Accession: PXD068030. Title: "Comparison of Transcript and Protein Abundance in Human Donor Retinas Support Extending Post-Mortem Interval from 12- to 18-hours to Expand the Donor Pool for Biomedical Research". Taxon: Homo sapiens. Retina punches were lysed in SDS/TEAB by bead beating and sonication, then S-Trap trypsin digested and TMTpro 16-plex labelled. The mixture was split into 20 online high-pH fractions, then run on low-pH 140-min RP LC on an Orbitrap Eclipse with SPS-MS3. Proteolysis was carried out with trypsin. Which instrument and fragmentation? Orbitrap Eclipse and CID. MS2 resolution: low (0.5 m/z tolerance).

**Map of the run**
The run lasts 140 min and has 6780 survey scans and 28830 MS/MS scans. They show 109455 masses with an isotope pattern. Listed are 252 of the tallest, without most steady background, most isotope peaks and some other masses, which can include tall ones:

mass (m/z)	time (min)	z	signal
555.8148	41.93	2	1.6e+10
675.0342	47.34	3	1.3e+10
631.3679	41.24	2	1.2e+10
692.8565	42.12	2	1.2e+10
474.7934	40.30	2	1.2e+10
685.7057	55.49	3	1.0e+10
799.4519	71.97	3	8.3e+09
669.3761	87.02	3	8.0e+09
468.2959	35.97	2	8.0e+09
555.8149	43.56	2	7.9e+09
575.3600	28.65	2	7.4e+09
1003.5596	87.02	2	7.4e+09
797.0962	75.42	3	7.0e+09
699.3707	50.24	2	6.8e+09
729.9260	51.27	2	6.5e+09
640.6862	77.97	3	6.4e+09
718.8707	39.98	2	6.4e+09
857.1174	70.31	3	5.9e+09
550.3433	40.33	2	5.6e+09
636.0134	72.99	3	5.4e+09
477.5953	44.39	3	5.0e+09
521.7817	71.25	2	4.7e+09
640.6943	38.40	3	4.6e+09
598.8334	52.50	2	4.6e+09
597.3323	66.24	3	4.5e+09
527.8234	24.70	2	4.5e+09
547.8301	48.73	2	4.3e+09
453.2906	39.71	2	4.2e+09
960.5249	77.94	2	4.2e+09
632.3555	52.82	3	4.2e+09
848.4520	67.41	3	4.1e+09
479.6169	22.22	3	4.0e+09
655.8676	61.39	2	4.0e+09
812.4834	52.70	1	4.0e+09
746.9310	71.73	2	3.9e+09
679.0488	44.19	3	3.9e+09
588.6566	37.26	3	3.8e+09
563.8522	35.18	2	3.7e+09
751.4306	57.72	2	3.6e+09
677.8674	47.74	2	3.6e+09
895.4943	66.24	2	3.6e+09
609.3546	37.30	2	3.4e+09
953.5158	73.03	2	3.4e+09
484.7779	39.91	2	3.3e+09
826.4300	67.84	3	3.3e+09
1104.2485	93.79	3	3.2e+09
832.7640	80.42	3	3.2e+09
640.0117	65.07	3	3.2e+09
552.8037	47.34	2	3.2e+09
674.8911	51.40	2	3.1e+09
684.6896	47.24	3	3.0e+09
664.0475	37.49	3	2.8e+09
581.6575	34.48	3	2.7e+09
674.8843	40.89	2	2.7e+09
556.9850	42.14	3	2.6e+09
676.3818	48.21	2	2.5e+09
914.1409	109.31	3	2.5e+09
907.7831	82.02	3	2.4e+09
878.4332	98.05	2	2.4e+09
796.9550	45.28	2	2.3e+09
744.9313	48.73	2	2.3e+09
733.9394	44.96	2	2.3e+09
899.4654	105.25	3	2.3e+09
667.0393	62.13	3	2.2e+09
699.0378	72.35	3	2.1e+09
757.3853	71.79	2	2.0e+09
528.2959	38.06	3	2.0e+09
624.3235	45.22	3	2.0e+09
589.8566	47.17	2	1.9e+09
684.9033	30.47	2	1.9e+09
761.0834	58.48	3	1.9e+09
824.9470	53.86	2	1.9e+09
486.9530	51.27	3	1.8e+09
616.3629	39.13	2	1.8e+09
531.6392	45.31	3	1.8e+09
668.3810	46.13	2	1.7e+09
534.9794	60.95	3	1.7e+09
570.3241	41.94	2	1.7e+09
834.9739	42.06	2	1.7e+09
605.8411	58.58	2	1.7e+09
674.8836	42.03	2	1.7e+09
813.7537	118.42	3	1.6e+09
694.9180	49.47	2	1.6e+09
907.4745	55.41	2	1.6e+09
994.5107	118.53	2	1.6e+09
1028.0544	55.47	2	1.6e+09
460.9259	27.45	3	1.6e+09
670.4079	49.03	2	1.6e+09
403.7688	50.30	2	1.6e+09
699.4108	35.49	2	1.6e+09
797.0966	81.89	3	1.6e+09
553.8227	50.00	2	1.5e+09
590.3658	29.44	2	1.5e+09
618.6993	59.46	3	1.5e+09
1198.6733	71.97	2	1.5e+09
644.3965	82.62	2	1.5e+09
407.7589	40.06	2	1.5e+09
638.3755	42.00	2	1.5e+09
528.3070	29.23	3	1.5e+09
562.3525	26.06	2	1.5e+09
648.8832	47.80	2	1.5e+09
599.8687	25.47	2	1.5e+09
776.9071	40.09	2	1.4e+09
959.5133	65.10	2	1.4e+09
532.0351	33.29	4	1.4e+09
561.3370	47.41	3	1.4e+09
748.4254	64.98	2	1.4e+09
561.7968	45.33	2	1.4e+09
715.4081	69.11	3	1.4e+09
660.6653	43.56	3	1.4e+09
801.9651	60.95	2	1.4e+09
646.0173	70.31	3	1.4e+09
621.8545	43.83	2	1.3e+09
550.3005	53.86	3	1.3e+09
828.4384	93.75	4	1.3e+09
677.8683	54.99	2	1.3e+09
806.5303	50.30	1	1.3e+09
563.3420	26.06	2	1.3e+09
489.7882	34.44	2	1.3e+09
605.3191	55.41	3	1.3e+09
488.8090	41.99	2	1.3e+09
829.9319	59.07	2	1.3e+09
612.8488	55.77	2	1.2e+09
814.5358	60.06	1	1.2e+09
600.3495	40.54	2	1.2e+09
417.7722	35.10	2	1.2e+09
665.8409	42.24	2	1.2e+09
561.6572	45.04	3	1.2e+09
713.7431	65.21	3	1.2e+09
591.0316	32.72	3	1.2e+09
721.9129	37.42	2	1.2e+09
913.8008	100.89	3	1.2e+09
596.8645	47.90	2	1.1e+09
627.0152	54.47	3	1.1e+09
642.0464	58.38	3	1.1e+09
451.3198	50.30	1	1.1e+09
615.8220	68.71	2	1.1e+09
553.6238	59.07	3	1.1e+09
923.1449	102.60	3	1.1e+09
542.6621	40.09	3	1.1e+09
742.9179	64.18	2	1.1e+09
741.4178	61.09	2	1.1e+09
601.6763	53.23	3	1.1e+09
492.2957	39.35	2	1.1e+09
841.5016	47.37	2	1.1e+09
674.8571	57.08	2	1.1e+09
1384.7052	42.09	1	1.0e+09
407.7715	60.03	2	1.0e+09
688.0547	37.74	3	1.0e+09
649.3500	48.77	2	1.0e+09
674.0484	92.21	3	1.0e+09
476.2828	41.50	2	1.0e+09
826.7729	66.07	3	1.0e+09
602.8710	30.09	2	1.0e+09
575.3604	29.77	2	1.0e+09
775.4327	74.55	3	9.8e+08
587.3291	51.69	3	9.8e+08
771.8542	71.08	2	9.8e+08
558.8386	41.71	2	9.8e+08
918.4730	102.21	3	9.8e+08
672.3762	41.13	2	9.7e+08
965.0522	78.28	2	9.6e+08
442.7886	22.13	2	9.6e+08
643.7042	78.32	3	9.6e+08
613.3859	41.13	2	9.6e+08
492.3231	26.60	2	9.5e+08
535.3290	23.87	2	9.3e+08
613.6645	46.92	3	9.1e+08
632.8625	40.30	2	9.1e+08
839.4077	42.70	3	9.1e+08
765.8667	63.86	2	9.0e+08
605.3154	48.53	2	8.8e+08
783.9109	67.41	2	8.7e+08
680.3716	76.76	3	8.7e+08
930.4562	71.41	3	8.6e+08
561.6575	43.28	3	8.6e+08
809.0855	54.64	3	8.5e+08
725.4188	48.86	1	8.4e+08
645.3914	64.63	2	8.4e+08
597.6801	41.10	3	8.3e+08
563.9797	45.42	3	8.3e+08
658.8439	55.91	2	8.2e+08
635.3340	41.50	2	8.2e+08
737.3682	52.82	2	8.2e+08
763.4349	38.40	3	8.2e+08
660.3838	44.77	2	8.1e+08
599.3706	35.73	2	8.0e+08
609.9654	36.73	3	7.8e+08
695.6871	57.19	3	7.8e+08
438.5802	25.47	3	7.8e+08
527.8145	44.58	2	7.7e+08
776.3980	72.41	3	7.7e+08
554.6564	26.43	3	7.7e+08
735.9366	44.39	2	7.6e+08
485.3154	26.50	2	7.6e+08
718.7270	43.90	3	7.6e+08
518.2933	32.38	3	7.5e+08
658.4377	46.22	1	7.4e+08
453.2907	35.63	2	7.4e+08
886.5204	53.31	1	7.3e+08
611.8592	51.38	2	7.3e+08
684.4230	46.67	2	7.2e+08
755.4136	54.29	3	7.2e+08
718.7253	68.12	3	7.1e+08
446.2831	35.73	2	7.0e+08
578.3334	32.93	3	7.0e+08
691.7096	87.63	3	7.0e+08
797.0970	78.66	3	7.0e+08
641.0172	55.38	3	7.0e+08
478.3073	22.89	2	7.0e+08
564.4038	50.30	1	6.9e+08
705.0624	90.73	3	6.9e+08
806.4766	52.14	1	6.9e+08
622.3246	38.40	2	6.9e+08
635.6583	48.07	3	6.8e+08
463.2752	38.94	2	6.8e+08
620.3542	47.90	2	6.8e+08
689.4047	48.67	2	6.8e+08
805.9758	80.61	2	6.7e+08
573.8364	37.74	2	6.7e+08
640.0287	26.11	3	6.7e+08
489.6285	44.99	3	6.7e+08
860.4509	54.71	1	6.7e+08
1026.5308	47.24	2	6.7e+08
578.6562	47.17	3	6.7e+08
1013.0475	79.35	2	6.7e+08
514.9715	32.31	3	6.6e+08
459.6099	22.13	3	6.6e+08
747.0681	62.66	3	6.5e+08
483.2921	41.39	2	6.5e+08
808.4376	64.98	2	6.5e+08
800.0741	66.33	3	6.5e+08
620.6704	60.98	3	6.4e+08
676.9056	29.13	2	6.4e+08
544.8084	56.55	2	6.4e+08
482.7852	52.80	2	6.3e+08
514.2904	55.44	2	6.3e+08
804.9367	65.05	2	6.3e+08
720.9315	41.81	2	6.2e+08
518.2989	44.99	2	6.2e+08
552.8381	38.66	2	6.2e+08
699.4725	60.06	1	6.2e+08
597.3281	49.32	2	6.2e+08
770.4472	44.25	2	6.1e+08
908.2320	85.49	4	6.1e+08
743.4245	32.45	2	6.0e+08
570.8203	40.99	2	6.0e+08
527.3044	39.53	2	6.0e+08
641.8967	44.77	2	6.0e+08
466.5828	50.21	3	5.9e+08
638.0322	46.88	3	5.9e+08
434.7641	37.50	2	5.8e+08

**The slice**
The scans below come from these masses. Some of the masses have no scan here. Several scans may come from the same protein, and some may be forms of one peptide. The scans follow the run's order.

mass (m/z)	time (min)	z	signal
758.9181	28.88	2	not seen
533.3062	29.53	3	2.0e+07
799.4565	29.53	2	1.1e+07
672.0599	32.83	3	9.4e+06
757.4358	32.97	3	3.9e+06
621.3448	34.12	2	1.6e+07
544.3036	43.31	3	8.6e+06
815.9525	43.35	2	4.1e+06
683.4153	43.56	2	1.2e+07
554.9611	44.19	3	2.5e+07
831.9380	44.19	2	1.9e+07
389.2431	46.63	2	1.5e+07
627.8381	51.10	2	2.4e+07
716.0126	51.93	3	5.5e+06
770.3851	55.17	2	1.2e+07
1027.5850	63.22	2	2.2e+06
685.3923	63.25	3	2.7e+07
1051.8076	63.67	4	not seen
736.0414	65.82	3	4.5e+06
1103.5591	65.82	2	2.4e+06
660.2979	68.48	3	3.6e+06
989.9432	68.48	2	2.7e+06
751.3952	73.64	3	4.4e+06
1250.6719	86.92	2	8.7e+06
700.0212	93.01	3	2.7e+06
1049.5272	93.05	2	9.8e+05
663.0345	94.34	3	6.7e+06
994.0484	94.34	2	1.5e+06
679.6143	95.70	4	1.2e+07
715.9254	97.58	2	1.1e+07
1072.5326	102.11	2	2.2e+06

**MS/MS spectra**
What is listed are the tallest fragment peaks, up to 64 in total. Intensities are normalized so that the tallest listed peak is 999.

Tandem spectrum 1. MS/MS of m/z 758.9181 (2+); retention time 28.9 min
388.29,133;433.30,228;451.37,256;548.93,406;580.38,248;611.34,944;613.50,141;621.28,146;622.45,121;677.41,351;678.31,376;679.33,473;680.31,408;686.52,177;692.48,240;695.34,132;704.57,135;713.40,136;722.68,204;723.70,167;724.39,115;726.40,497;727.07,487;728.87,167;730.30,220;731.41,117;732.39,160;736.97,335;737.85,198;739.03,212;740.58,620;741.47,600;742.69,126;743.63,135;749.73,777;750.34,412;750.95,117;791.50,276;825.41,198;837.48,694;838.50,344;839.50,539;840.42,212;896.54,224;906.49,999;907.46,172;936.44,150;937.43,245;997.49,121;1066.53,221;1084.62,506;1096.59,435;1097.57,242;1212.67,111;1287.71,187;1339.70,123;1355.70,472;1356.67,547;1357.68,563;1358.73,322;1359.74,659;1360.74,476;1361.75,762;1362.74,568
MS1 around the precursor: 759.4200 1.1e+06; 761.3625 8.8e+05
Proposed peptide: [TMTpro]-QSTAVDC[Carbamidomethyl]K[TMTpro]
Match confidence: secure
Protein: S phase cyclin A-associated protein in the endoplasmic reticulum (SCAPER, Q9BY12)
Identified fragments: 433.30 is b1 | 451.37 is y1 | 611.34 is y2 | 621.28 is b3 | 692.48 is b4 | 726.40 is y3 | 749.73 is p-18(2+) | 791.50 is b5 | 825.41 is y4 | 896.54 is y5 | 906.49 is b6 | 907.46 is b6 M+1 | 997.49 is y6 | 1066.53 is b7 | 1084.62 is y7

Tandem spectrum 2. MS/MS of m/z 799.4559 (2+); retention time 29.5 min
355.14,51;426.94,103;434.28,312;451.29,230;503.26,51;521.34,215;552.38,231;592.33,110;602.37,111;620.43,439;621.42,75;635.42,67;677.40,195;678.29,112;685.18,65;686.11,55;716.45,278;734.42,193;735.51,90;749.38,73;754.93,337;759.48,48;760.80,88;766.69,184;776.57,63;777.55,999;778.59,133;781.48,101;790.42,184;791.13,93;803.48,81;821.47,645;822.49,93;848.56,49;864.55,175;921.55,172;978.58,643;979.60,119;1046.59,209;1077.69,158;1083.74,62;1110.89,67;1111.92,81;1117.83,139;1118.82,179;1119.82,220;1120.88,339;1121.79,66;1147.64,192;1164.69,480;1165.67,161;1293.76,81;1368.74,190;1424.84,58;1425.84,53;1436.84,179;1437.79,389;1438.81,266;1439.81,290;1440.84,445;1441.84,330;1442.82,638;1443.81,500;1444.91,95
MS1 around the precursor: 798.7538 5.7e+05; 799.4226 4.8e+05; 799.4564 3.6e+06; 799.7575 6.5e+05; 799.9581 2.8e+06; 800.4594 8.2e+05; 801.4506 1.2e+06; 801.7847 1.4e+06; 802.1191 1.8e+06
Proposed peptide: [TMTpro]-ESVGGSPQTK[TMTpro]
Match confidence: secure
Protein: Dematin (DMTN, Q08495)
Identified fragments: 434.28 is b1 | 451.29 is y1 | 503.26 is b2-18 | 521.34 is b2 | 552.38 is y2 | 592.33 is a3 | 602.37 is b3-18 | 620.43 is b3 | 621.42 is b3 M+1 | 677.40 is b4 | 678.29 is b4 M+1 | 716.45 is b5-18 | 734.42 is b5 | 735.51 is b5 M+1 | 759.48 is y4-18 | 777.55 is y4 | 778.59 is y4 M+1 | 790.42 is p-18(2+) | 803.48 is b6-18 | 821.47 is b6 | 822.49 is b6 M+1 | 864.55 is y5 | 921.55 is y6 | 978.58 is y7 | 979.60 is y7 M+1 | 1046.59 is b8 | 1077.69 is y8 | 1147.64 is b9 | 1164.69 is y9 | 1165.67 is y9 M+1

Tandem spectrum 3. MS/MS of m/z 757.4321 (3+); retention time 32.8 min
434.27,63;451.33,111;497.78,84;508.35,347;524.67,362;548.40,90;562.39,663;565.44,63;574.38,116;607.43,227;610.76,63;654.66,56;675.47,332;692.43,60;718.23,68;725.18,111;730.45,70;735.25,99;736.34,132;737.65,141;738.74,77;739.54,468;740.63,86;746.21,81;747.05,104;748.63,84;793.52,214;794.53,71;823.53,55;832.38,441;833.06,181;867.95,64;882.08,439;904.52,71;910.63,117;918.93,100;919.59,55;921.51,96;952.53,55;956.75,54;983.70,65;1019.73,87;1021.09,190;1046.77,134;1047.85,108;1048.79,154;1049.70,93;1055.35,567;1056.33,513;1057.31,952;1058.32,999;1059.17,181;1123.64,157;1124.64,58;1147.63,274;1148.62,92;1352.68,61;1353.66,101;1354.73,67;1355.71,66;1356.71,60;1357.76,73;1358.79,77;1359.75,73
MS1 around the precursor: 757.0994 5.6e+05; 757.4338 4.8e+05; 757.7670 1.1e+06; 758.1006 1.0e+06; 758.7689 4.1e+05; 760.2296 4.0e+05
Proposed peptide: [TMTpro]-EK[TMTpro]QEPEQGEVGK[TMTpro]
Match confidence: secure
Protein: Solute carrier family 38 member 10 (SLC38A10, Q9HBR0)
Identified fragments: 451.33 is y1 | 497.78 is b3(2+) | 508.35 is y2 | 562.39 is b4(2+) | 565.44 is y8-18(2+) | 574.38 is y8(2+) | 607.43 is y3 | 675.47 is b6(2+) | 730.45 is b7-18(2+) | 736.34 is y4 | 739.54 is b7(2+) | 793.52 is y5 | 794.53 is y5 M+1 | 823.53 is b9-18(2+) | 832.38 is b9(2+) | 882.08 is b10(2+) | 904.52 is y6-17 | 910.63 is b11(2+) | 918.93 is y11(2+) | 921.51 is y6 | 1123.64 is b4 | 1124.64 is b4 M+1 | 1147.63 is y8 | 1148.62 is y8 M+1

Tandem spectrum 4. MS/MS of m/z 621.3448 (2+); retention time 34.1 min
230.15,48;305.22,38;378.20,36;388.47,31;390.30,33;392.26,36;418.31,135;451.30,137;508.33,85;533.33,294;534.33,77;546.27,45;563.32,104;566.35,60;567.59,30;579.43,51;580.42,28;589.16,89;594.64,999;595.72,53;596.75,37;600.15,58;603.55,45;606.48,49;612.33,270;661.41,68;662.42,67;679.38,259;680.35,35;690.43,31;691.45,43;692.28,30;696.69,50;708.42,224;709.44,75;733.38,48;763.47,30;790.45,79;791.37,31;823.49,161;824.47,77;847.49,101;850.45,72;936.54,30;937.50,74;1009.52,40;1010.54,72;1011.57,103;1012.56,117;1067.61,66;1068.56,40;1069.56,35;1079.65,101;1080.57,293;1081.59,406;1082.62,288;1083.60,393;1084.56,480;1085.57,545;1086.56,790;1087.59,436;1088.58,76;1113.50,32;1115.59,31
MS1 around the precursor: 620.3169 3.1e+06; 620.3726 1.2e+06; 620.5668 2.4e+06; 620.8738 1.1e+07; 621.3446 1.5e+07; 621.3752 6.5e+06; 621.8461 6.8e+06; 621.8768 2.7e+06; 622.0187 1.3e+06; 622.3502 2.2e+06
Proposed peptide: [TMTpro]-SSSLPAYGR
Match confidence: probable
Protein: Dematin (DMTN, Q08495)
Identified fragments: 378.20 is y3-17 | 392.26 is b1 | 451.30 is a2 | 546.27 is y5-17 | 563.32 is y5 | 566.35 is b3 | 612.33 is p-18(2+) | 661.41 is b4-18 | 679.38 is b4 | 680.35 is b4 M+1 | 763.47 is y7 | 847.49 is b6 | 850.45 is y8 | 1010.54 is b7 | 1067.61 is b8 | 1068.56 is b8 M+1

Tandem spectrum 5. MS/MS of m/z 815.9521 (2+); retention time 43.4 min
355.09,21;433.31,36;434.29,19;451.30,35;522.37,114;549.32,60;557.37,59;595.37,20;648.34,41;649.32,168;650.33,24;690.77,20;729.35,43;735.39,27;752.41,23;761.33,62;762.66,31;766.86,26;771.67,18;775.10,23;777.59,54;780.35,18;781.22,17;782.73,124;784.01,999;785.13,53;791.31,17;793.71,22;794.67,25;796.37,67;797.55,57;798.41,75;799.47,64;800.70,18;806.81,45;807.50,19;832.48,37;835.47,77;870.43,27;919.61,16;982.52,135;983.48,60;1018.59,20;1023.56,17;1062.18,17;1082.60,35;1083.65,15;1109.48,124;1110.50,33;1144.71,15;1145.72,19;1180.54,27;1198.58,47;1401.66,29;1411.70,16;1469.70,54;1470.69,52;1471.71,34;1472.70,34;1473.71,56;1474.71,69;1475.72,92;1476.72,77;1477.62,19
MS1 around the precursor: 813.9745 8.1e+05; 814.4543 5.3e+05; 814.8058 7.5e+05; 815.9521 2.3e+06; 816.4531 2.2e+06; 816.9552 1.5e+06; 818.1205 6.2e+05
Proposed peptide: [TMTpro]-EDVLAGM[Oxidation]SGK[TMTpro]
Match confidence: probable
Protein: DNA topoisomerase 2-beta (TOP2B, Q02880)
Identified fragments: 433.31 is y1-18 | 451.30 is y1 | 549.32 is b2 | 595.37 is y3 | 648.34 is b3 | 761.33 is b4 | 832.48 is b5 | 870.43 is y6 | 1018.59 is b7-18 | 1082.60 is y8 | 1083.65 is y8 M+1

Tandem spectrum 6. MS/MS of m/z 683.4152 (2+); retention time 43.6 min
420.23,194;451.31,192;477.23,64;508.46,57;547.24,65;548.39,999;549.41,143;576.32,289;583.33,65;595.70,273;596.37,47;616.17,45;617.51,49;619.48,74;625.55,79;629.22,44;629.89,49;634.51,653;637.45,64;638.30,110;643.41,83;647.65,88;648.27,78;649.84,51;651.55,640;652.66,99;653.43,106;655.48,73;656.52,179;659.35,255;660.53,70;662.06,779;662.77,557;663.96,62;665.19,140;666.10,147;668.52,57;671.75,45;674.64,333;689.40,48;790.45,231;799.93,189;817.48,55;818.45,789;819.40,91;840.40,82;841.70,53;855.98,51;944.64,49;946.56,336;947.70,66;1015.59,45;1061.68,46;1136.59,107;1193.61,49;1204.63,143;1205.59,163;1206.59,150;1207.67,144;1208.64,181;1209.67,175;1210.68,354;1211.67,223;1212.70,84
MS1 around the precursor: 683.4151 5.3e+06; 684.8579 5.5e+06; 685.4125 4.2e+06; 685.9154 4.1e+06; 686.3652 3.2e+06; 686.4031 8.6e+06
Proposed peptide: [TMTpro]-DGVLEPK[TMTpro]
Match confidence: probable
Protein: RalA-binding protein 1 (RALBP1, Q15311)
Identified fragments: 420.23 is b1 | 451.31 is y1 | 477.23 is b2 | 548.39 is y2 | 549.41 is y2 M+1 | 576.32 is b3 | 659.35 is y3-18 | 660.53 is y3-18 M+1 | 674.64 is p-18(2+) | 689.40 is b4 | 790.45 is y4 | 818.45 is b5 | 819.40 is b5 M+1 | 946.56 is y6 | 947.70 is y6 M+1

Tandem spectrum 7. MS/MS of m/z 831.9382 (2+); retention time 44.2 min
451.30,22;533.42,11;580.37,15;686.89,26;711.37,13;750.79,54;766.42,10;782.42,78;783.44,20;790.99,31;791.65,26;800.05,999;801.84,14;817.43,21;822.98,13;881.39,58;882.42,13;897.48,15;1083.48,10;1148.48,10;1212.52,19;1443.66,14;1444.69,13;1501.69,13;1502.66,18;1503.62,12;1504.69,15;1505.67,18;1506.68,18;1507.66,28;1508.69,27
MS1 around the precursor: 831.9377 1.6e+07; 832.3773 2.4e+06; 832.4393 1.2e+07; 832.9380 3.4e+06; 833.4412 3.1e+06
Proposed peptide: [TMTpro]-GM[Oxidation]GSLDAMEK[TMTpro]
Match confidence: probable
Protein: Inosine-5'-monophosphate dehydrogenase 1 (IMPDH1, P20839)
Identified fragments: 451.30 is y1 | 580.37 is y2 | 711.37 is y3 | 766.42 is b5 | 782.42 is y4 | 783.44 is y4 M+1 | 881.39 is b6 | 882.42 is b6 M+1 | 1083.48 is b8 | 1212.52 is b9

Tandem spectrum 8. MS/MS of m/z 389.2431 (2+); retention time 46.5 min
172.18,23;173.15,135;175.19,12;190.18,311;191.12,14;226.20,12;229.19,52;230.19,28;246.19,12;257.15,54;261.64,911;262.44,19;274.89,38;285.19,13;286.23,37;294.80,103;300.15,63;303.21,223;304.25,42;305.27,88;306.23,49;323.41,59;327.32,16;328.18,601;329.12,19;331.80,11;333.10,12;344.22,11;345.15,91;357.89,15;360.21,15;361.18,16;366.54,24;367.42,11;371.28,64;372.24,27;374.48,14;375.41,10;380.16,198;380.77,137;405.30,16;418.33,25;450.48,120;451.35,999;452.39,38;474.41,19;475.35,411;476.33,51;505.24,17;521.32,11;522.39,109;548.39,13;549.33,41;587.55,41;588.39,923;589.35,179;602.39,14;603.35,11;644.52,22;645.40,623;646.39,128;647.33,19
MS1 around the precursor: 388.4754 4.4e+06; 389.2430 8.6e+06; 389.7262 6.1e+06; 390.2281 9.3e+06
Proposed peptide: unknown

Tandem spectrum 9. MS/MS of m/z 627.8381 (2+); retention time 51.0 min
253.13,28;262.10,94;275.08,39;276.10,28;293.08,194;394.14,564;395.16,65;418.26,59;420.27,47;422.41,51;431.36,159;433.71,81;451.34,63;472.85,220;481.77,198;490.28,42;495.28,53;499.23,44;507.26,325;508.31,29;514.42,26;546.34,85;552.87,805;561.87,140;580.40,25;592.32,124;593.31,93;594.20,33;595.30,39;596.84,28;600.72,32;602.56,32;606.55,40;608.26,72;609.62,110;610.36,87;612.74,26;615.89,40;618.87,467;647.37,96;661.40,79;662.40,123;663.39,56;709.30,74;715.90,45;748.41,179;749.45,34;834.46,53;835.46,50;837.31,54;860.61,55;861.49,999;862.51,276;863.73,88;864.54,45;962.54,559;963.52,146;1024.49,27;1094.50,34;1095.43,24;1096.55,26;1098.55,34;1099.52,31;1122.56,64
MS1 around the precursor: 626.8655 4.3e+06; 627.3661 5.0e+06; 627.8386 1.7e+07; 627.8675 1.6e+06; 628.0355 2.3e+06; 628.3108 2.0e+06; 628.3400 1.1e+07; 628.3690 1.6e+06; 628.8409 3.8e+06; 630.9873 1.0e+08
Proposed peptide: [TMTpro]-LQTTLTC[Carbamidomethyl]N
Match confidence: secure
Protein: DNA topoisomerase 2-beta (TOP2B, Q02880)
Identified fragments: 275.08 is y2-18 | 293.08 is y2 | 394.14 is y3 | 395.16 is y3 M+1 | 418.26 is b1 | 507.26 is y4 | 508.31 is y4 M+1 | 546.34 is b2 | 608.26 is y5 | 618.87 is p-18(2+) | 647.37 is b3 | 709.30 is y6 | 748.41 is b4 | 749.45 is b4 M+1 | 837.31 is y7 | 861.49 is b5 | 862.51 is b5 M+1 | 962.54 is b6 | 963.52 is b6 M+1 | 1122.56 is b7

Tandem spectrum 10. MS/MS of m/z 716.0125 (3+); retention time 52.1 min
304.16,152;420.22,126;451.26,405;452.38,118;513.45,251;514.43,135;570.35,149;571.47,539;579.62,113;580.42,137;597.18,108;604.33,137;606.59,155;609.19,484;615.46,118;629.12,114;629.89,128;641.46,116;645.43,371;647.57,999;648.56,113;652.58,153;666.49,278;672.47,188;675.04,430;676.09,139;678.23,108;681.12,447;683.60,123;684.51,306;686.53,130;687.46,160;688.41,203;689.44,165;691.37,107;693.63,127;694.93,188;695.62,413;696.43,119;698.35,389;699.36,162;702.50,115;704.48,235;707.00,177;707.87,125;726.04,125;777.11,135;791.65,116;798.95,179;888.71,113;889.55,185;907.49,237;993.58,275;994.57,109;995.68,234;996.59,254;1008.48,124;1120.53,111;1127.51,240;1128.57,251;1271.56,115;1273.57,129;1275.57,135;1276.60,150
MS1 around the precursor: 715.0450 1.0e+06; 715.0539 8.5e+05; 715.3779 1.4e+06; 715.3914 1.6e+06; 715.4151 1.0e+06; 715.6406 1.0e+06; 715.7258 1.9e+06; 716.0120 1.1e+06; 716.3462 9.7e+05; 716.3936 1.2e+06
Proposed peptide: none found

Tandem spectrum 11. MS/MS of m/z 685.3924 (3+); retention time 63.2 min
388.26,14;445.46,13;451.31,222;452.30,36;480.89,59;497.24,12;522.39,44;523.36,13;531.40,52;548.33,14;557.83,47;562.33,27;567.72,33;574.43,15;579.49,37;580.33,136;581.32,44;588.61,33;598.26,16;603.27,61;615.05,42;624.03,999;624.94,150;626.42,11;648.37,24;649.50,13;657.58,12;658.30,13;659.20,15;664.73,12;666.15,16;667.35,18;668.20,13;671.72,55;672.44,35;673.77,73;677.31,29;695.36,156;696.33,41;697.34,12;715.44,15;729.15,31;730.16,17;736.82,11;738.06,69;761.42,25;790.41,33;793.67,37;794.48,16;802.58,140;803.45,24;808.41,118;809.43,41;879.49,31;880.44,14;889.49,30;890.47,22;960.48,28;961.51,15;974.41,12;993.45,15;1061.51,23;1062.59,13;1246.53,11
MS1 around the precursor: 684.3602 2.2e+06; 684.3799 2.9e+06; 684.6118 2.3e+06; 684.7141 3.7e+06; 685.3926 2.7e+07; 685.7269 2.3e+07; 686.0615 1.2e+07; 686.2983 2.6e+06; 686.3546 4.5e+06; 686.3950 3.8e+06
Proposed peptide: [TMTpro]-TIEIQATNALDEK[TMTpro]
Match confidence: secure
Protein: Leucine zipper transcription factor-like protein 1 (LZTFL1, Q9NQ48)
Identified fragments: 451.31 is y1 | 452.30 is y1 M+1 | 480.89 is b6(2+) | 522.39 is b7-18(2+) | 531.40 is b7(2+) | 562.33 is y2-18 | 579.49 is b8-18(2+) | 580.33 is y2 | 581.32 is y2 M+1 | 588.61 is b8(2+) | 624.03 is b9(2+) | 648.37 is b3 | 649.50 is b3 M+1 | 677.31 is y3-18 | 695.36 is y3 | 696.33 is y3 M+1 | 738.06 is b11(2+) | 761.42 is b4 | 790.41 is y4-18 | 802.58 is b12(2+) | 808.41 is y4 | 809.43 is y4 M+1 | 879.49 is y5 | 880.44 is y5 M+1 | 889.49 is b5 | 960.48 is b6 | 961.51 is b6 M+1 | 1061.51 is b7 | 1062.59 is b7 M+1

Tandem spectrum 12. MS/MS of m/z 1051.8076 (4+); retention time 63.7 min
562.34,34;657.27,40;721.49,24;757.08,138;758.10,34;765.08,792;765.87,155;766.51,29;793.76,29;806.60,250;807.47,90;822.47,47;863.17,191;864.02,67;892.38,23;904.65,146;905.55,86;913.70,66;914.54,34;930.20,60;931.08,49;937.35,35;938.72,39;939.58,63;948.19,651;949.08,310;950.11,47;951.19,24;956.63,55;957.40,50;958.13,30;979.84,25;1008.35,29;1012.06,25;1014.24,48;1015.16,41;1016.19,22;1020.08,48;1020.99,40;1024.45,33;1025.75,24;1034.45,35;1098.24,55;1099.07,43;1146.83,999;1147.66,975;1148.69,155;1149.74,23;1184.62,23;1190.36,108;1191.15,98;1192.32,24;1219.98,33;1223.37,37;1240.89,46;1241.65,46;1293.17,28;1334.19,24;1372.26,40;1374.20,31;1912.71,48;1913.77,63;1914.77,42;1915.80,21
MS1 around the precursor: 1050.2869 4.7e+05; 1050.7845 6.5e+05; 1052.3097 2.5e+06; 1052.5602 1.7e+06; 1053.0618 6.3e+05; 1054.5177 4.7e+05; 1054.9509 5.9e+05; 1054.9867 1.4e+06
Proposed peptide: [TMTpro]-EQPPAETPTDAAVLTSPPAPAPPVTPSK[TMTpro]PMAGTTDR
Match confidence: uncertain
Protein: MAP7 domain-containing protein 1 (MAP7D1, Q3KQU3), if the peptide is right
Identified fragments: 562.34 is b2 | 757.08 is b12(2+) | 765.08 is y20(3+) | 806.60 is b13(2+) | 863.17 is b14(2+) | 904.65 is b15-18(2+) | 930.20 is y15(2+) | 956.63 is b6 | 1014.24 is y17(2+) | 1098.24 is y19(2+) | 1146.83 is y20(2+) | 1190.36 is y21(2+) | 1240.89 is y22(2+)

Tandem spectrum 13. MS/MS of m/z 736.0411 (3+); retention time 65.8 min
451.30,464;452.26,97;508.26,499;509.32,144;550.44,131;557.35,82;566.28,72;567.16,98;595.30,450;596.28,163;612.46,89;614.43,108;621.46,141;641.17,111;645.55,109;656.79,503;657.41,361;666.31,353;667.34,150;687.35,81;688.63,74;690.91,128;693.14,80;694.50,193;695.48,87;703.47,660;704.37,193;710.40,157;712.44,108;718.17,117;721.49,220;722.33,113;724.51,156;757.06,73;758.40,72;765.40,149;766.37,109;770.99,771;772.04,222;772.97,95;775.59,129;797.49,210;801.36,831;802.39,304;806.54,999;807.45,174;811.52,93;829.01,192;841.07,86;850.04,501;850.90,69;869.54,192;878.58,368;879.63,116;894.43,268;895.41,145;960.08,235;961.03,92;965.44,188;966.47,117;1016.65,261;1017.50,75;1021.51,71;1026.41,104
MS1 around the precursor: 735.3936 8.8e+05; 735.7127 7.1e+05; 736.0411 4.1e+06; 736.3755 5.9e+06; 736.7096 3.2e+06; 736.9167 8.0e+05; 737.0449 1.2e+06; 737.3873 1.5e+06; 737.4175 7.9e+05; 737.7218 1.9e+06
Proposed peptide: [TMTpro]-DFYAPQSQAEVASGYLR
Match confidence: secure
Protein: Oxygen-regulated protein 1 (RP1, P56715)
Identified fragments: 451.30 is y3 | 452.26 is y3 M+1 | 508.26 is y4 | 509.32 is y4 M+1 | 595.30 is y5 | 596.28 is y5 M+1 | 621.46 is b8(2+) | 656.79 is b9(2+) | 666.31 is y6 | 667.34 is y6 M+1 | 703.47 is y13(2+) | 721.49 is b10(2+) | 765.40 is y7 | 770.99 is b11(2+) | 801.36 is b4 | 802.39 is b4 M+1 | 806.54 is b12(2+) | 850.04 is b13(2+) | 878.58 is b14(2+) | 894.43 is y8 | 895.41 is y8 M+1 | 960.08 is b15(2+) | 965.44 is y9 | 966.47 is y9 M+1 | 1016.65 is b16(2+) | 1026.41 is b6

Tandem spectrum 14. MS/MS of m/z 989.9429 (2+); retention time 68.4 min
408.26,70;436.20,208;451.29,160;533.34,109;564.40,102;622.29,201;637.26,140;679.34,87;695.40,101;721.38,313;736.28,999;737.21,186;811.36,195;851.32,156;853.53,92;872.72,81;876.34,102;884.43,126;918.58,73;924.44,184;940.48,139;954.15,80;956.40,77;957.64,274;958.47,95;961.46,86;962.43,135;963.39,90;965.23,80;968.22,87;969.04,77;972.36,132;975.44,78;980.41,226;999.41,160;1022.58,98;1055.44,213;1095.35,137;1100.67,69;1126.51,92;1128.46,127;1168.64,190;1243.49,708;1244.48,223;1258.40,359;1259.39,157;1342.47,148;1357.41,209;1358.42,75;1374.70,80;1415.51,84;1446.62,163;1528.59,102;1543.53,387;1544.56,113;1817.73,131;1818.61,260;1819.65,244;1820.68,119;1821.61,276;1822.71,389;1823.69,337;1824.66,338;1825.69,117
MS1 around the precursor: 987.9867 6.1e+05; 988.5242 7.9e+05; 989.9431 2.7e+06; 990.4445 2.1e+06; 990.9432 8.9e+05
Proposed peptide: [TMTpro]-MWVYDEDVGMNC[Carbamidomethyl]R
Match confidence: secure
Protein: DNA topoisomerase 2-beta (TOP2B, Q02880)
Identified fragments: 408.26 is a1 | 436.20 is b1 | 622.29 is b2 | 637.26 is y5 | 679.34 is y11(2+) | 721.38 is b3 | 736.28 is y6 | 737.21 is y6 M+1 | 851.32 is y7 | 884.43 is b4 | 980.41 is y8 | 999.41 is b5 | 1095.35 is y9 | 1128.46 is b6 | 1243.49 is b7 | 1244.48 is b7 M+1 | 1258.40 is y10 | 1259.39 is y10 M+1 | 1342.47 is b8 | 1357.41 is y11 | 1358.42 is y11 M+1 | 1543.53 is y12 | 1544.56 is y12 M+1

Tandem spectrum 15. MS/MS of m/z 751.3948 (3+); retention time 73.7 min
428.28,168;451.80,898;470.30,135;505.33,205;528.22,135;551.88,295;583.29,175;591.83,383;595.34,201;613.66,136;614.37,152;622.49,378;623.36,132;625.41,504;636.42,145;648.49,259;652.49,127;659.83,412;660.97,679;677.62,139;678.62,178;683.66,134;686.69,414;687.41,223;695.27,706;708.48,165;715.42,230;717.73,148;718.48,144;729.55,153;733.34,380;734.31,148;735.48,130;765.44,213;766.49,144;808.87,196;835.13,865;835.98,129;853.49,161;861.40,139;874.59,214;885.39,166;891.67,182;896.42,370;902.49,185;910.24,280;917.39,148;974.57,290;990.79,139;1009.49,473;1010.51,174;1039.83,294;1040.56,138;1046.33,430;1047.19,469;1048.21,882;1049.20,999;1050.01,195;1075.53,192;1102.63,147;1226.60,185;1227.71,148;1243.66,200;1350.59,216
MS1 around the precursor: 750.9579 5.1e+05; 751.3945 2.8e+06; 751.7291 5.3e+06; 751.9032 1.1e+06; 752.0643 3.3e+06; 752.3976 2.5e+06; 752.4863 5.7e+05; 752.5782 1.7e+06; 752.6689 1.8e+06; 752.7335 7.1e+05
Proposed peptide: [TMTpro]-EAPYMLPEDVFVERPR
Match confidence: secure
Protein: Protein EFR3 homolog B (EFR3B, Q9Y2G0)
Identified fragments: 428.28 is y3 | 451.80 is y7(2+) | 505.33 is b2 | 622.49 is y10(2+) | 765.44 is b4 | 874.59 is y14(2+) | 885.39 is y7-17 | 896.42 is b5 | 902.49 is y7 | 910.24 is y15(2+) | 1009.49 is b6 | 1010.51 is b6 M+1 | 1039.83 is b15(2+) | 1243.66 is y10 | 1350.59 is b9

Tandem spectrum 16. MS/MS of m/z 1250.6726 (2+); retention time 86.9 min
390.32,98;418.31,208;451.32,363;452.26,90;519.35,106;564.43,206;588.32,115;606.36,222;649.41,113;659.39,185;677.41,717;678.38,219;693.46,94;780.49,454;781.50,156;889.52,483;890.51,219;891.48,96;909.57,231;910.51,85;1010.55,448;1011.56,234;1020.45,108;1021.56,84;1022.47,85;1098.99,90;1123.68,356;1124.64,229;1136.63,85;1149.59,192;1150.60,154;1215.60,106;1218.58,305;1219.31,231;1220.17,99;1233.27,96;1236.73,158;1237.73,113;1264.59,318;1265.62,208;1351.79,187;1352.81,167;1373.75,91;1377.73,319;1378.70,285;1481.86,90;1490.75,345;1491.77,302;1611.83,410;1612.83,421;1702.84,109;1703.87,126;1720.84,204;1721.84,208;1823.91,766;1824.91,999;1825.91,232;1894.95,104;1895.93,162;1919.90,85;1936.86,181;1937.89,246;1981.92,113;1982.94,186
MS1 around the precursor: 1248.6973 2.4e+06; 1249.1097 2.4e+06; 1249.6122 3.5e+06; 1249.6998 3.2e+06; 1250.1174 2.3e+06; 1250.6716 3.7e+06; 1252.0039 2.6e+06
Proposed peptide: [TMTpro]-ITSAPDMEDILTESEIK[TMTpro]
Match confidence: secure
Protein: Translin-associated protein X (TSNAX, Q99598)
Identified fragments: 390.32 is a1 | 418.31 is b1 | 451.32 is y1 | 452.26 is y1 M+1 | 519.35 is b2 | 564.43 is y2 | 588.32 is b3-18 | 606.36 is b3 | 649.41 is a4 | 659.39 is b4-18 | 677.41 is b4 | 678.38 is b4 M+1 | 693.46 is y3 | 780.49 is y4 | 781.50 is y4 M+1 | 889.52 is b6 | 890.51 is b6 M+1 | 909.57 is y5 | 910.51 is y5 M+1 | 1010.55 is y6 | 1011.56 is y6 M+1 | 1020.45 is b7 | 1021.56 is b7 M+1 | 1123.68 is y7 | 1124.64 is y7 M+1 | 1149.59 is b8 | 1150.60 is b8 M+1 | 1236.73 is y8 | 1237.73 is y8 M+1 | 1264.59 is b9 | 1265.62 is b9 M+1 | 1351.79 is y9 | 1352.81 is y9 M+1 | 1377.73 is b10 | 1378.70 is b10 M+1 | 1490.75 is b11 | 1491.77 is b11 M+1 | 1611.83 is y11 | 1612.83 is y11 M+1 | 1702.84 is b13-18 | 1720.84 is b13 | 1721.84 is b13 M+1 | 1823.91 is y13 | 1824.91 is y13 M+1 | 1894.95 is y14 | 1936.86 is b15 | 1937.89 is b15 M+1 | 1981.92 is y15

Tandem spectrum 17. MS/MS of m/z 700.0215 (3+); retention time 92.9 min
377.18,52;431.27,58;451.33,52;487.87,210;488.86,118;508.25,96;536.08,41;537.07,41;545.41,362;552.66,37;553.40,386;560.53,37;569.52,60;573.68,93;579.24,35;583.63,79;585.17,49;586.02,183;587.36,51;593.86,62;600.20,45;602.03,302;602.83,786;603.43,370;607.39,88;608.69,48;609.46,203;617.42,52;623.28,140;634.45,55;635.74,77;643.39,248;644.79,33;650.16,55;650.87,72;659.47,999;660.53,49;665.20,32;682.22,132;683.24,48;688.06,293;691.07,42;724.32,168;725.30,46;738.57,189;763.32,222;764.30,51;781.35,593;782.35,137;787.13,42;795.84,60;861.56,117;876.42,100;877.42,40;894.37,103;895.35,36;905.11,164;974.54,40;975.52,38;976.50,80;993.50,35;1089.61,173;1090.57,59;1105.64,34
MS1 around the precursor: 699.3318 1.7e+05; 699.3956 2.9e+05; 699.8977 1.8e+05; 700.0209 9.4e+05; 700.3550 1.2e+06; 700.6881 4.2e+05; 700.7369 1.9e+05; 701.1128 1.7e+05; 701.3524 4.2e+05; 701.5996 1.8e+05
Proposed peptide: [TMTpro]-AEENLLMVLGTDMSDR
Match confidence: secure
Protein: Conserved oligomeric Golgi complex subunit 4 (COG4, Q9H9E3)
Identified fragments: 377.18 is y3 | 487.87 is b6(2+) | 508.25 is y4 | 553.40 is b7(2+) | 593.86 is b8-18(2+) | 602.83 is b8(2+) | 623.28 is y5 | 634.45 is b3 | 659.47 is b9(2+) | 688.06 is b10(2+) | 724.32 is y6 | 725.30 is y6 M+1 | 738.57 is b11(2+) | 763.32 is y7-18 | 781.35 is y7 | 782.35 is y7 M+1 | 861.56 is b5 or b13(2+) | 876.42 is y8-18 | 894.37 is y8 | 895.35 is y8 M+1 | 905.11 is b14(2+) | 974.54 is b6 | 976.50 is y9-17 | 993.50 is y9 | 1105.64 is b7

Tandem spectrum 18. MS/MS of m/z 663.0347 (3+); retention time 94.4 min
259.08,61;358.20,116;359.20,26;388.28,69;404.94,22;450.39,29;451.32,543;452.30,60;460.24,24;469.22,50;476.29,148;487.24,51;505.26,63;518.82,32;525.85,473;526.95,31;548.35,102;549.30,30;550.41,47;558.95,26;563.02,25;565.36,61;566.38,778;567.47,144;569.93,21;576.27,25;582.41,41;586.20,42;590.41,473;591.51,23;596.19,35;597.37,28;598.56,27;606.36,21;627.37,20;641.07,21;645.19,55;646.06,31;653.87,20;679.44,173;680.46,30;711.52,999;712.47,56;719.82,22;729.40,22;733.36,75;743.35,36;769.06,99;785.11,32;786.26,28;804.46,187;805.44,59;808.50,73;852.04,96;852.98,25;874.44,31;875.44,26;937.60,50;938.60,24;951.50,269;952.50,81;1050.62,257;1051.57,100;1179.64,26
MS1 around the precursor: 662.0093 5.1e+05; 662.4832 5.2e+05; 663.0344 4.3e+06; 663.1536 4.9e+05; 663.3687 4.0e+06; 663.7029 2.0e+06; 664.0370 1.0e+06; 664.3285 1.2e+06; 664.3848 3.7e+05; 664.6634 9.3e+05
Proposed peptide: [TMTpro]-EDLAAFVEELDK[TMTpro]
Match confidence: secure
Protein: DNA topoisomerase 2-beta (TOP2B, Q02880)
Identified fragments: 451.32 is y1 | 452.30 is y1 M+1 | 476.29 is b6(2+) | 518.82 is y6(2+) | 525.85 is b7(2+) | 548.35 is y2-18 | 566.38 is y2 | 567.47 is y2 M+1 | 590.41 is b8(2+) | 679.44 is y3 | 680.46 is y3 M+1 | 711.52 is b10(2+) | 719.82 is y10(2+) | 733.36 is b4 | 769.06 is b11(2+) | 804.46 is b5 | 805.44 is b5 M+1 | 808.50 is y4 | 937.60 is y5 | 938.60 is y5 M+1 | 951.50 is b6 | 952.50 is b6 M+1 | 1050.62 is b7 | 1051.57 is b7 M+1 | 1179.64 is b8

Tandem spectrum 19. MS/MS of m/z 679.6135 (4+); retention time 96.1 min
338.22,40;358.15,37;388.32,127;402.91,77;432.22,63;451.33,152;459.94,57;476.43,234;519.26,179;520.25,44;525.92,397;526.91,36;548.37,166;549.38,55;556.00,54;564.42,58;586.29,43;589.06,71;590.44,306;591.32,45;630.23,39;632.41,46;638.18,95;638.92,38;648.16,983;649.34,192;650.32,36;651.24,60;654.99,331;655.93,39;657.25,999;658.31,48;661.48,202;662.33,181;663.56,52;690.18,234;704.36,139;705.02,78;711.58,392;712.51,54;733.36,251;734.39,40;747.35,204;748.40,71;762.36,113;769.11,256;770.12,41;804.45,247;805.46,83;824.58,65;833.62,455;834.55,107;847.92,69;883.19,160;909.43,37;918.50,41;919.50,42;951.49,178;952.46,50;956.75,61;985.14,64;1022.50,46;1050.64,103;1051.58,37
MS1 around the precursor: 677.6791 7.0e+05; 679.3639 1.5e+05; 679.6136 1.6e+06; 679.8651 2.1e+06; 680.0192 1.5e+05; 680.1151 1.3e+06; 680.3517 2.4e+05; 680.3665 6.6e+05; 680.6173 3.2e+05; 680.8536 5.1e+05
Against scan 18, this peptide measures about 728.34 Da heavier. The peaks in common include scan 18's b4, b5, b6, b6(2+), b7, b7(2+) and b10(2+). Shifted by that mass, divided by the ion's charge: that scan's y6(2+) to 883.19 (y12(2+) here).
Proposed peptide: [TMTpro]-EDLAAFVEELDK[TMTpro]VESQER
Match confidence: secure
Protein: DNA topoisomerase 2-beta (TOP2B, Q02880)
Identified fragments: 432.22 is y3 | 476.43 is b6(2+) | 519.26 is y4 | 520.25 is y4 M+1 | 525.92 is b7(2+) | 590.44 is y7(2+) or b8(2+) | 630.23 is y5-18 | 638.18 is y13(3+) | 648.16 is y5 | 649.34 is y5 M+1 | 654.99 is b9(2+) | 704.36 is y9(2+) | 711.58 is b10(2+) | 733.36 is b4 | 734.39 is b4 M+1 | 747.35 is y6 | 748.40 is y6 M+1 | 769.11 is y10(2+) or b11(2+) | 804.45 is b5 | 805.46 is b5 M+1 | 833.62 is y11(2+) | 883.19 is y12(2+) | 951.49 is b6 | 952.46 is b6 M+1 | 985.14 is b12(2+) | 1050.64 is b7 | 1051.58 is b7 M+1

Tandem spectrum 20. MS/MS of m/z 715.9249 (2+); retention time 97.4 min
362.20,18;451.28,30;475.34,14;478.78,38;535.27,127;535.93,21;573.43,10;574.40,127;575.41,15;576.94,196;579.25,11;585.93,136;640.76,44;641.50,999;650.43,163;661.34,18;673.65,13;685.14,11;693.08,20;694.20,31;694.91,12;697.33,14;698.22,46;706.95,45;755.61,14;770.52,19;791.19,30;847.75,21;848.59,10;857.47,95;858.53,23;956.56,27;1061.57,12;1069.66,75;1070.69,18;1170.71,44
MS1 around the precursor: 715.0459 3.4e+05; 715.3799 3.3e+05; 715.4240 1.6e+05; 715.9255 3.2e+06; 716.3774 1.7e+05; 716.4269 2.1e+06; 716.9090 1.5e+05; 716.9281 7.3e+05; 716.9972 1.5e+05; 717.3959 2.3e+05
Proposed peptide: [TMTpro]-GLVPVDALTEI
Match confidence: probable
Protein: SH3 and cysteine-rich domain-containing protein 2 (STAC2, Q6ZMT1)
Identified fragments: 574.40 is b3 | 575.41 is b3 M+1 | 706.95 is p-18(2+) | 770.52 is b5 | 857.47 is y8 | 858.53 is y8 M+1 | 1170.71 is b9

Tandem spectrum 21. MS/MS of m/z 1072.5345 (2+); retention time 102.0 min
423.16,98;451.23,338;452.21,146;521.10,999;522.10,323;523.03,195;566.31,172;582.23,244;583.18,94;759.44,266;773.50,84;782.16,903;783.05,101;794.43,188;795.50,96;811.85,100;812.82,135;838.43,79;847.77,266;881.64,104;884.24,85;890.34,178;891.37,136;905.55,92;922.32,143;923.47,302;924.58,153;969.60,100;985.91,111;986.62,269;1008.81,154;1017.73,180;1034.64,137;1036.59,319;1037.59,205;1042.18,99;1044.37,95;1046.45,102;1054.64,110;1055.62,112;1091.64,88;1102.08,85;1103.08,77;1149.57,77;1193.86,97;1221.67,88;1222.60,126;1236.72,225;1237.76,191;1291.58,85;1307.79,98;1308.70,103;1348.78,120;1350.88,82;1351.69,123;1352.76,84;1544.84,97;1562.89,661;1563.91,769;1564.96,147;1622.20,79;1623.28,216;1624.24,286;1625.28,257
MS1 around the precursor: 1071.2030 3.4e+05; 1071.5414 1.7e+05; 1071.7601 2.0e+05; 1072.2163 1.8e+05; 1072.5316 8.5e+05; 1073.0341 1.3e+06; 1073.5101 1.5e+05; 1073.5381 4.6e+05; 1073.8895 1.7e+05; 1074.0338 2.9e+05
Proposed peptide: [Acetyl]-MNYMPGTASLIEDIDK[TMTpro]
Match confidence: secure
Protein: U6 snRNA-associated Sm-like protein LSm1 (LSM1, O15116)
Identified fragments: 423.16 is a3 | 451.23 is y1 or b3 | 566.31 is y2 | 582.23 is b4 | 583.18 is b4 M+1 | 782.16 is y12(2+) | 794.43 is y4 | 795.50 is y4 M+1 | 838.43 is y13-18(2+) | 890.34 is b8-18 | 905.55 is y5-18 | 923.47 is y5 | 924.58 is y5 M+1 | 1036.59 is y6 | 1037.59 is y6 M+1 | 1149.57 is y7 | 1221.67 is b11 | 1236.72 is y8 | 1237.76 is y8 M+1 | 1307.79 is y9 | 1544.84 is y12-18 | 1562.89 is y12 | 1563.91 is y12 M+1

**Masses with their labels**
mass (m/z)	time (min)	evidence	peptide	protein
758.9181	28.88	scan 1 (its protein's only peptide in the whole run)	[TMTpro]-QSTAVDC[Carbamidomethyl]K[TMTpro]	SCAPER (rests on one peptide)
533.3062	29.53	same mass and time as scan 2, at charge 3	[TMTpro]-ESVGGSPQTK[TMTpro]	DMTN
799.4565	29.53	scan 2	[TMTpro]-ESVGGSPQTK[TMTpro]	DMTN
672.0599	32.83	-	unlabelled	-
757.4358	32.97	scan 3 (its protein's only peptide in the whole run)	[TMTpro]-EK[TMTpro]QEPEQGEVGK[TMTpro]	SLC38A10 (rests on one peptide)
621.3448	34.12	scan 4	[TMTpro]-SSSLPAYGR	DMTN
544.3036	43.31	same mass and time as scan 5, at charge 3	[TMTpro]-EDVLAGM[Oxidation]SGK[TMTpro]	TOP2B
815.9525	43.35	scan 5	[TMTpro]-EDVLAGM[Oxidation]SGK[TMTpro]	TOP2B
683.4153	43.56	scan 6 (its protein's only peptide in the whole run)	[TMTpro]-DGVLEPK[TMTpro]	RALBP1 (rests on one peptide)
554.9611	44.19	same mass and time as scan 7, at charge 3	[TMTpro]-GM[Oxidation]GSLDAMEK[TMTpro]	IMPDH1
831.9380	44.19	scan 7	[TMTpro]-GM[Oxidation]GSLDAMEK[TMTpro]	IMPDH1
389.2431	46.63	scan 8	unlabelled	-
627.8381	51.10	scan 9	[TMTpro]-LQTTLTC[Carbamidomethyl]N	TOP2B
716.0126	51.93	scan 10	unlabelled	-
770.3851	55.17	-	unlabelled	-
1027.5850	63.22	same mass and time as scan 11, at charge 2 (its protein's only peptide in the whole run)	[TMTpro]-TIEIQATNALDEK[TMTpro]	LZTFL1 (rests on one peptide)
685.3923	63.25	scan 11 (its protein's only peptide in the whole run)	[TMTpro]-TIEIQATNALDEK[TMTpro]	LZTFL1 (rests on one peptide)
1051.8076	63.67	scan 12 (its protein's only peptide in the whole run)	[TMTpro]-EQPPAETPTDAAVLTSPPAPAPPVTPSK[TMTpro]PMAGTTDR (uncertain)	MAP7D1, if the peptide is right (rests on one peptide)
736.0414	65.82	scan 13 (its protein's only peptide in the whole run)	[TMTpro]-DFYAPQSQAEVASGYLR	RP1 (rests on one peptide)
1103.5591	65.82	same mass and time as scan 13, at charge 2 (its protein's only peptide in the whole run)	[TMTpro]-DFYAPQSQAEVASGYLR	RP1 (rests on one peptide)
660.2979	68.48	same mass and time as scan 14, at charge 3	[TMTpro]-MWVYDEDVGMNC[Carbamidomethyl]R	TOP2B
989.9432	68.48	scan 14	[TMTpro]-MWVYDEDVGMNC[Carbamidomethyl]R	TOP2B
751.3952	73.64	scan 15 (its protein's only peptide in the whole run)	[TMTpro]-EAPYMLPEDVFVERPR	EFR3B (rests on one peptide)
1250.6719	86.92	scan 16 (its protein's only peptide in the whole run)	[TMTpro]-ITSAPDMEDILTESEIK[TMTpro]	TSNAX (rests on one peptide)
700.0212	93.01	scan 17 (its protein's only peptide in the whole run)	[TMTpro]-AEENLLMVLGTDMSDR	COG4 (rests on one peptide)
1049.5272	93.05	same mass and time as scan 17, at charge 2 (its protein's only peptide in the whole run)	[TMTpro]-AEENLLMVLGTDMSDR	COG4 (rests on one peptide)
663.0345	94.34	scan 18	[TMTpro]-EDLAAFVEELDK[TMTpro]	TOP2B
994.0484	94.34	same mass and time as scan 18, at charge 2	[TMTpro]-EDLAAFVEELDK[TMTpro]	TOP2B
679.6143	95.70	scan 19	[TMTpro]-EDLAAFVEELDK[TMTpro]VESQER	TOP2B
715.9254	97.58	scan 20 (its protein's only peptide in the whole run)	[TMTpro]-GLVPVDALTEI	STAC2 (rests on one peptide)
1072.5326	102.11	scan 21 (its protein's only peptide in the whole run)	[Acetyl]-MNYMPGTASLIEDIDK[TMTpro]	LSM1 (rests on one peptide)

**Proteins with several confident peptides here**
- Scans 2 and 4: 2 peptides of Dematin (DMTN, Q08495). These scans cover residues 151-160 and 287-295 of its 405 residues.
- Scans 5, 9, 14, 18 and 19: 5 peptides of DNA topoisomerase 2-beta (TOP2B, Q02880). These scans cover residues 82-94, 1012-1019 and 1187-1214 of its 1626 residues.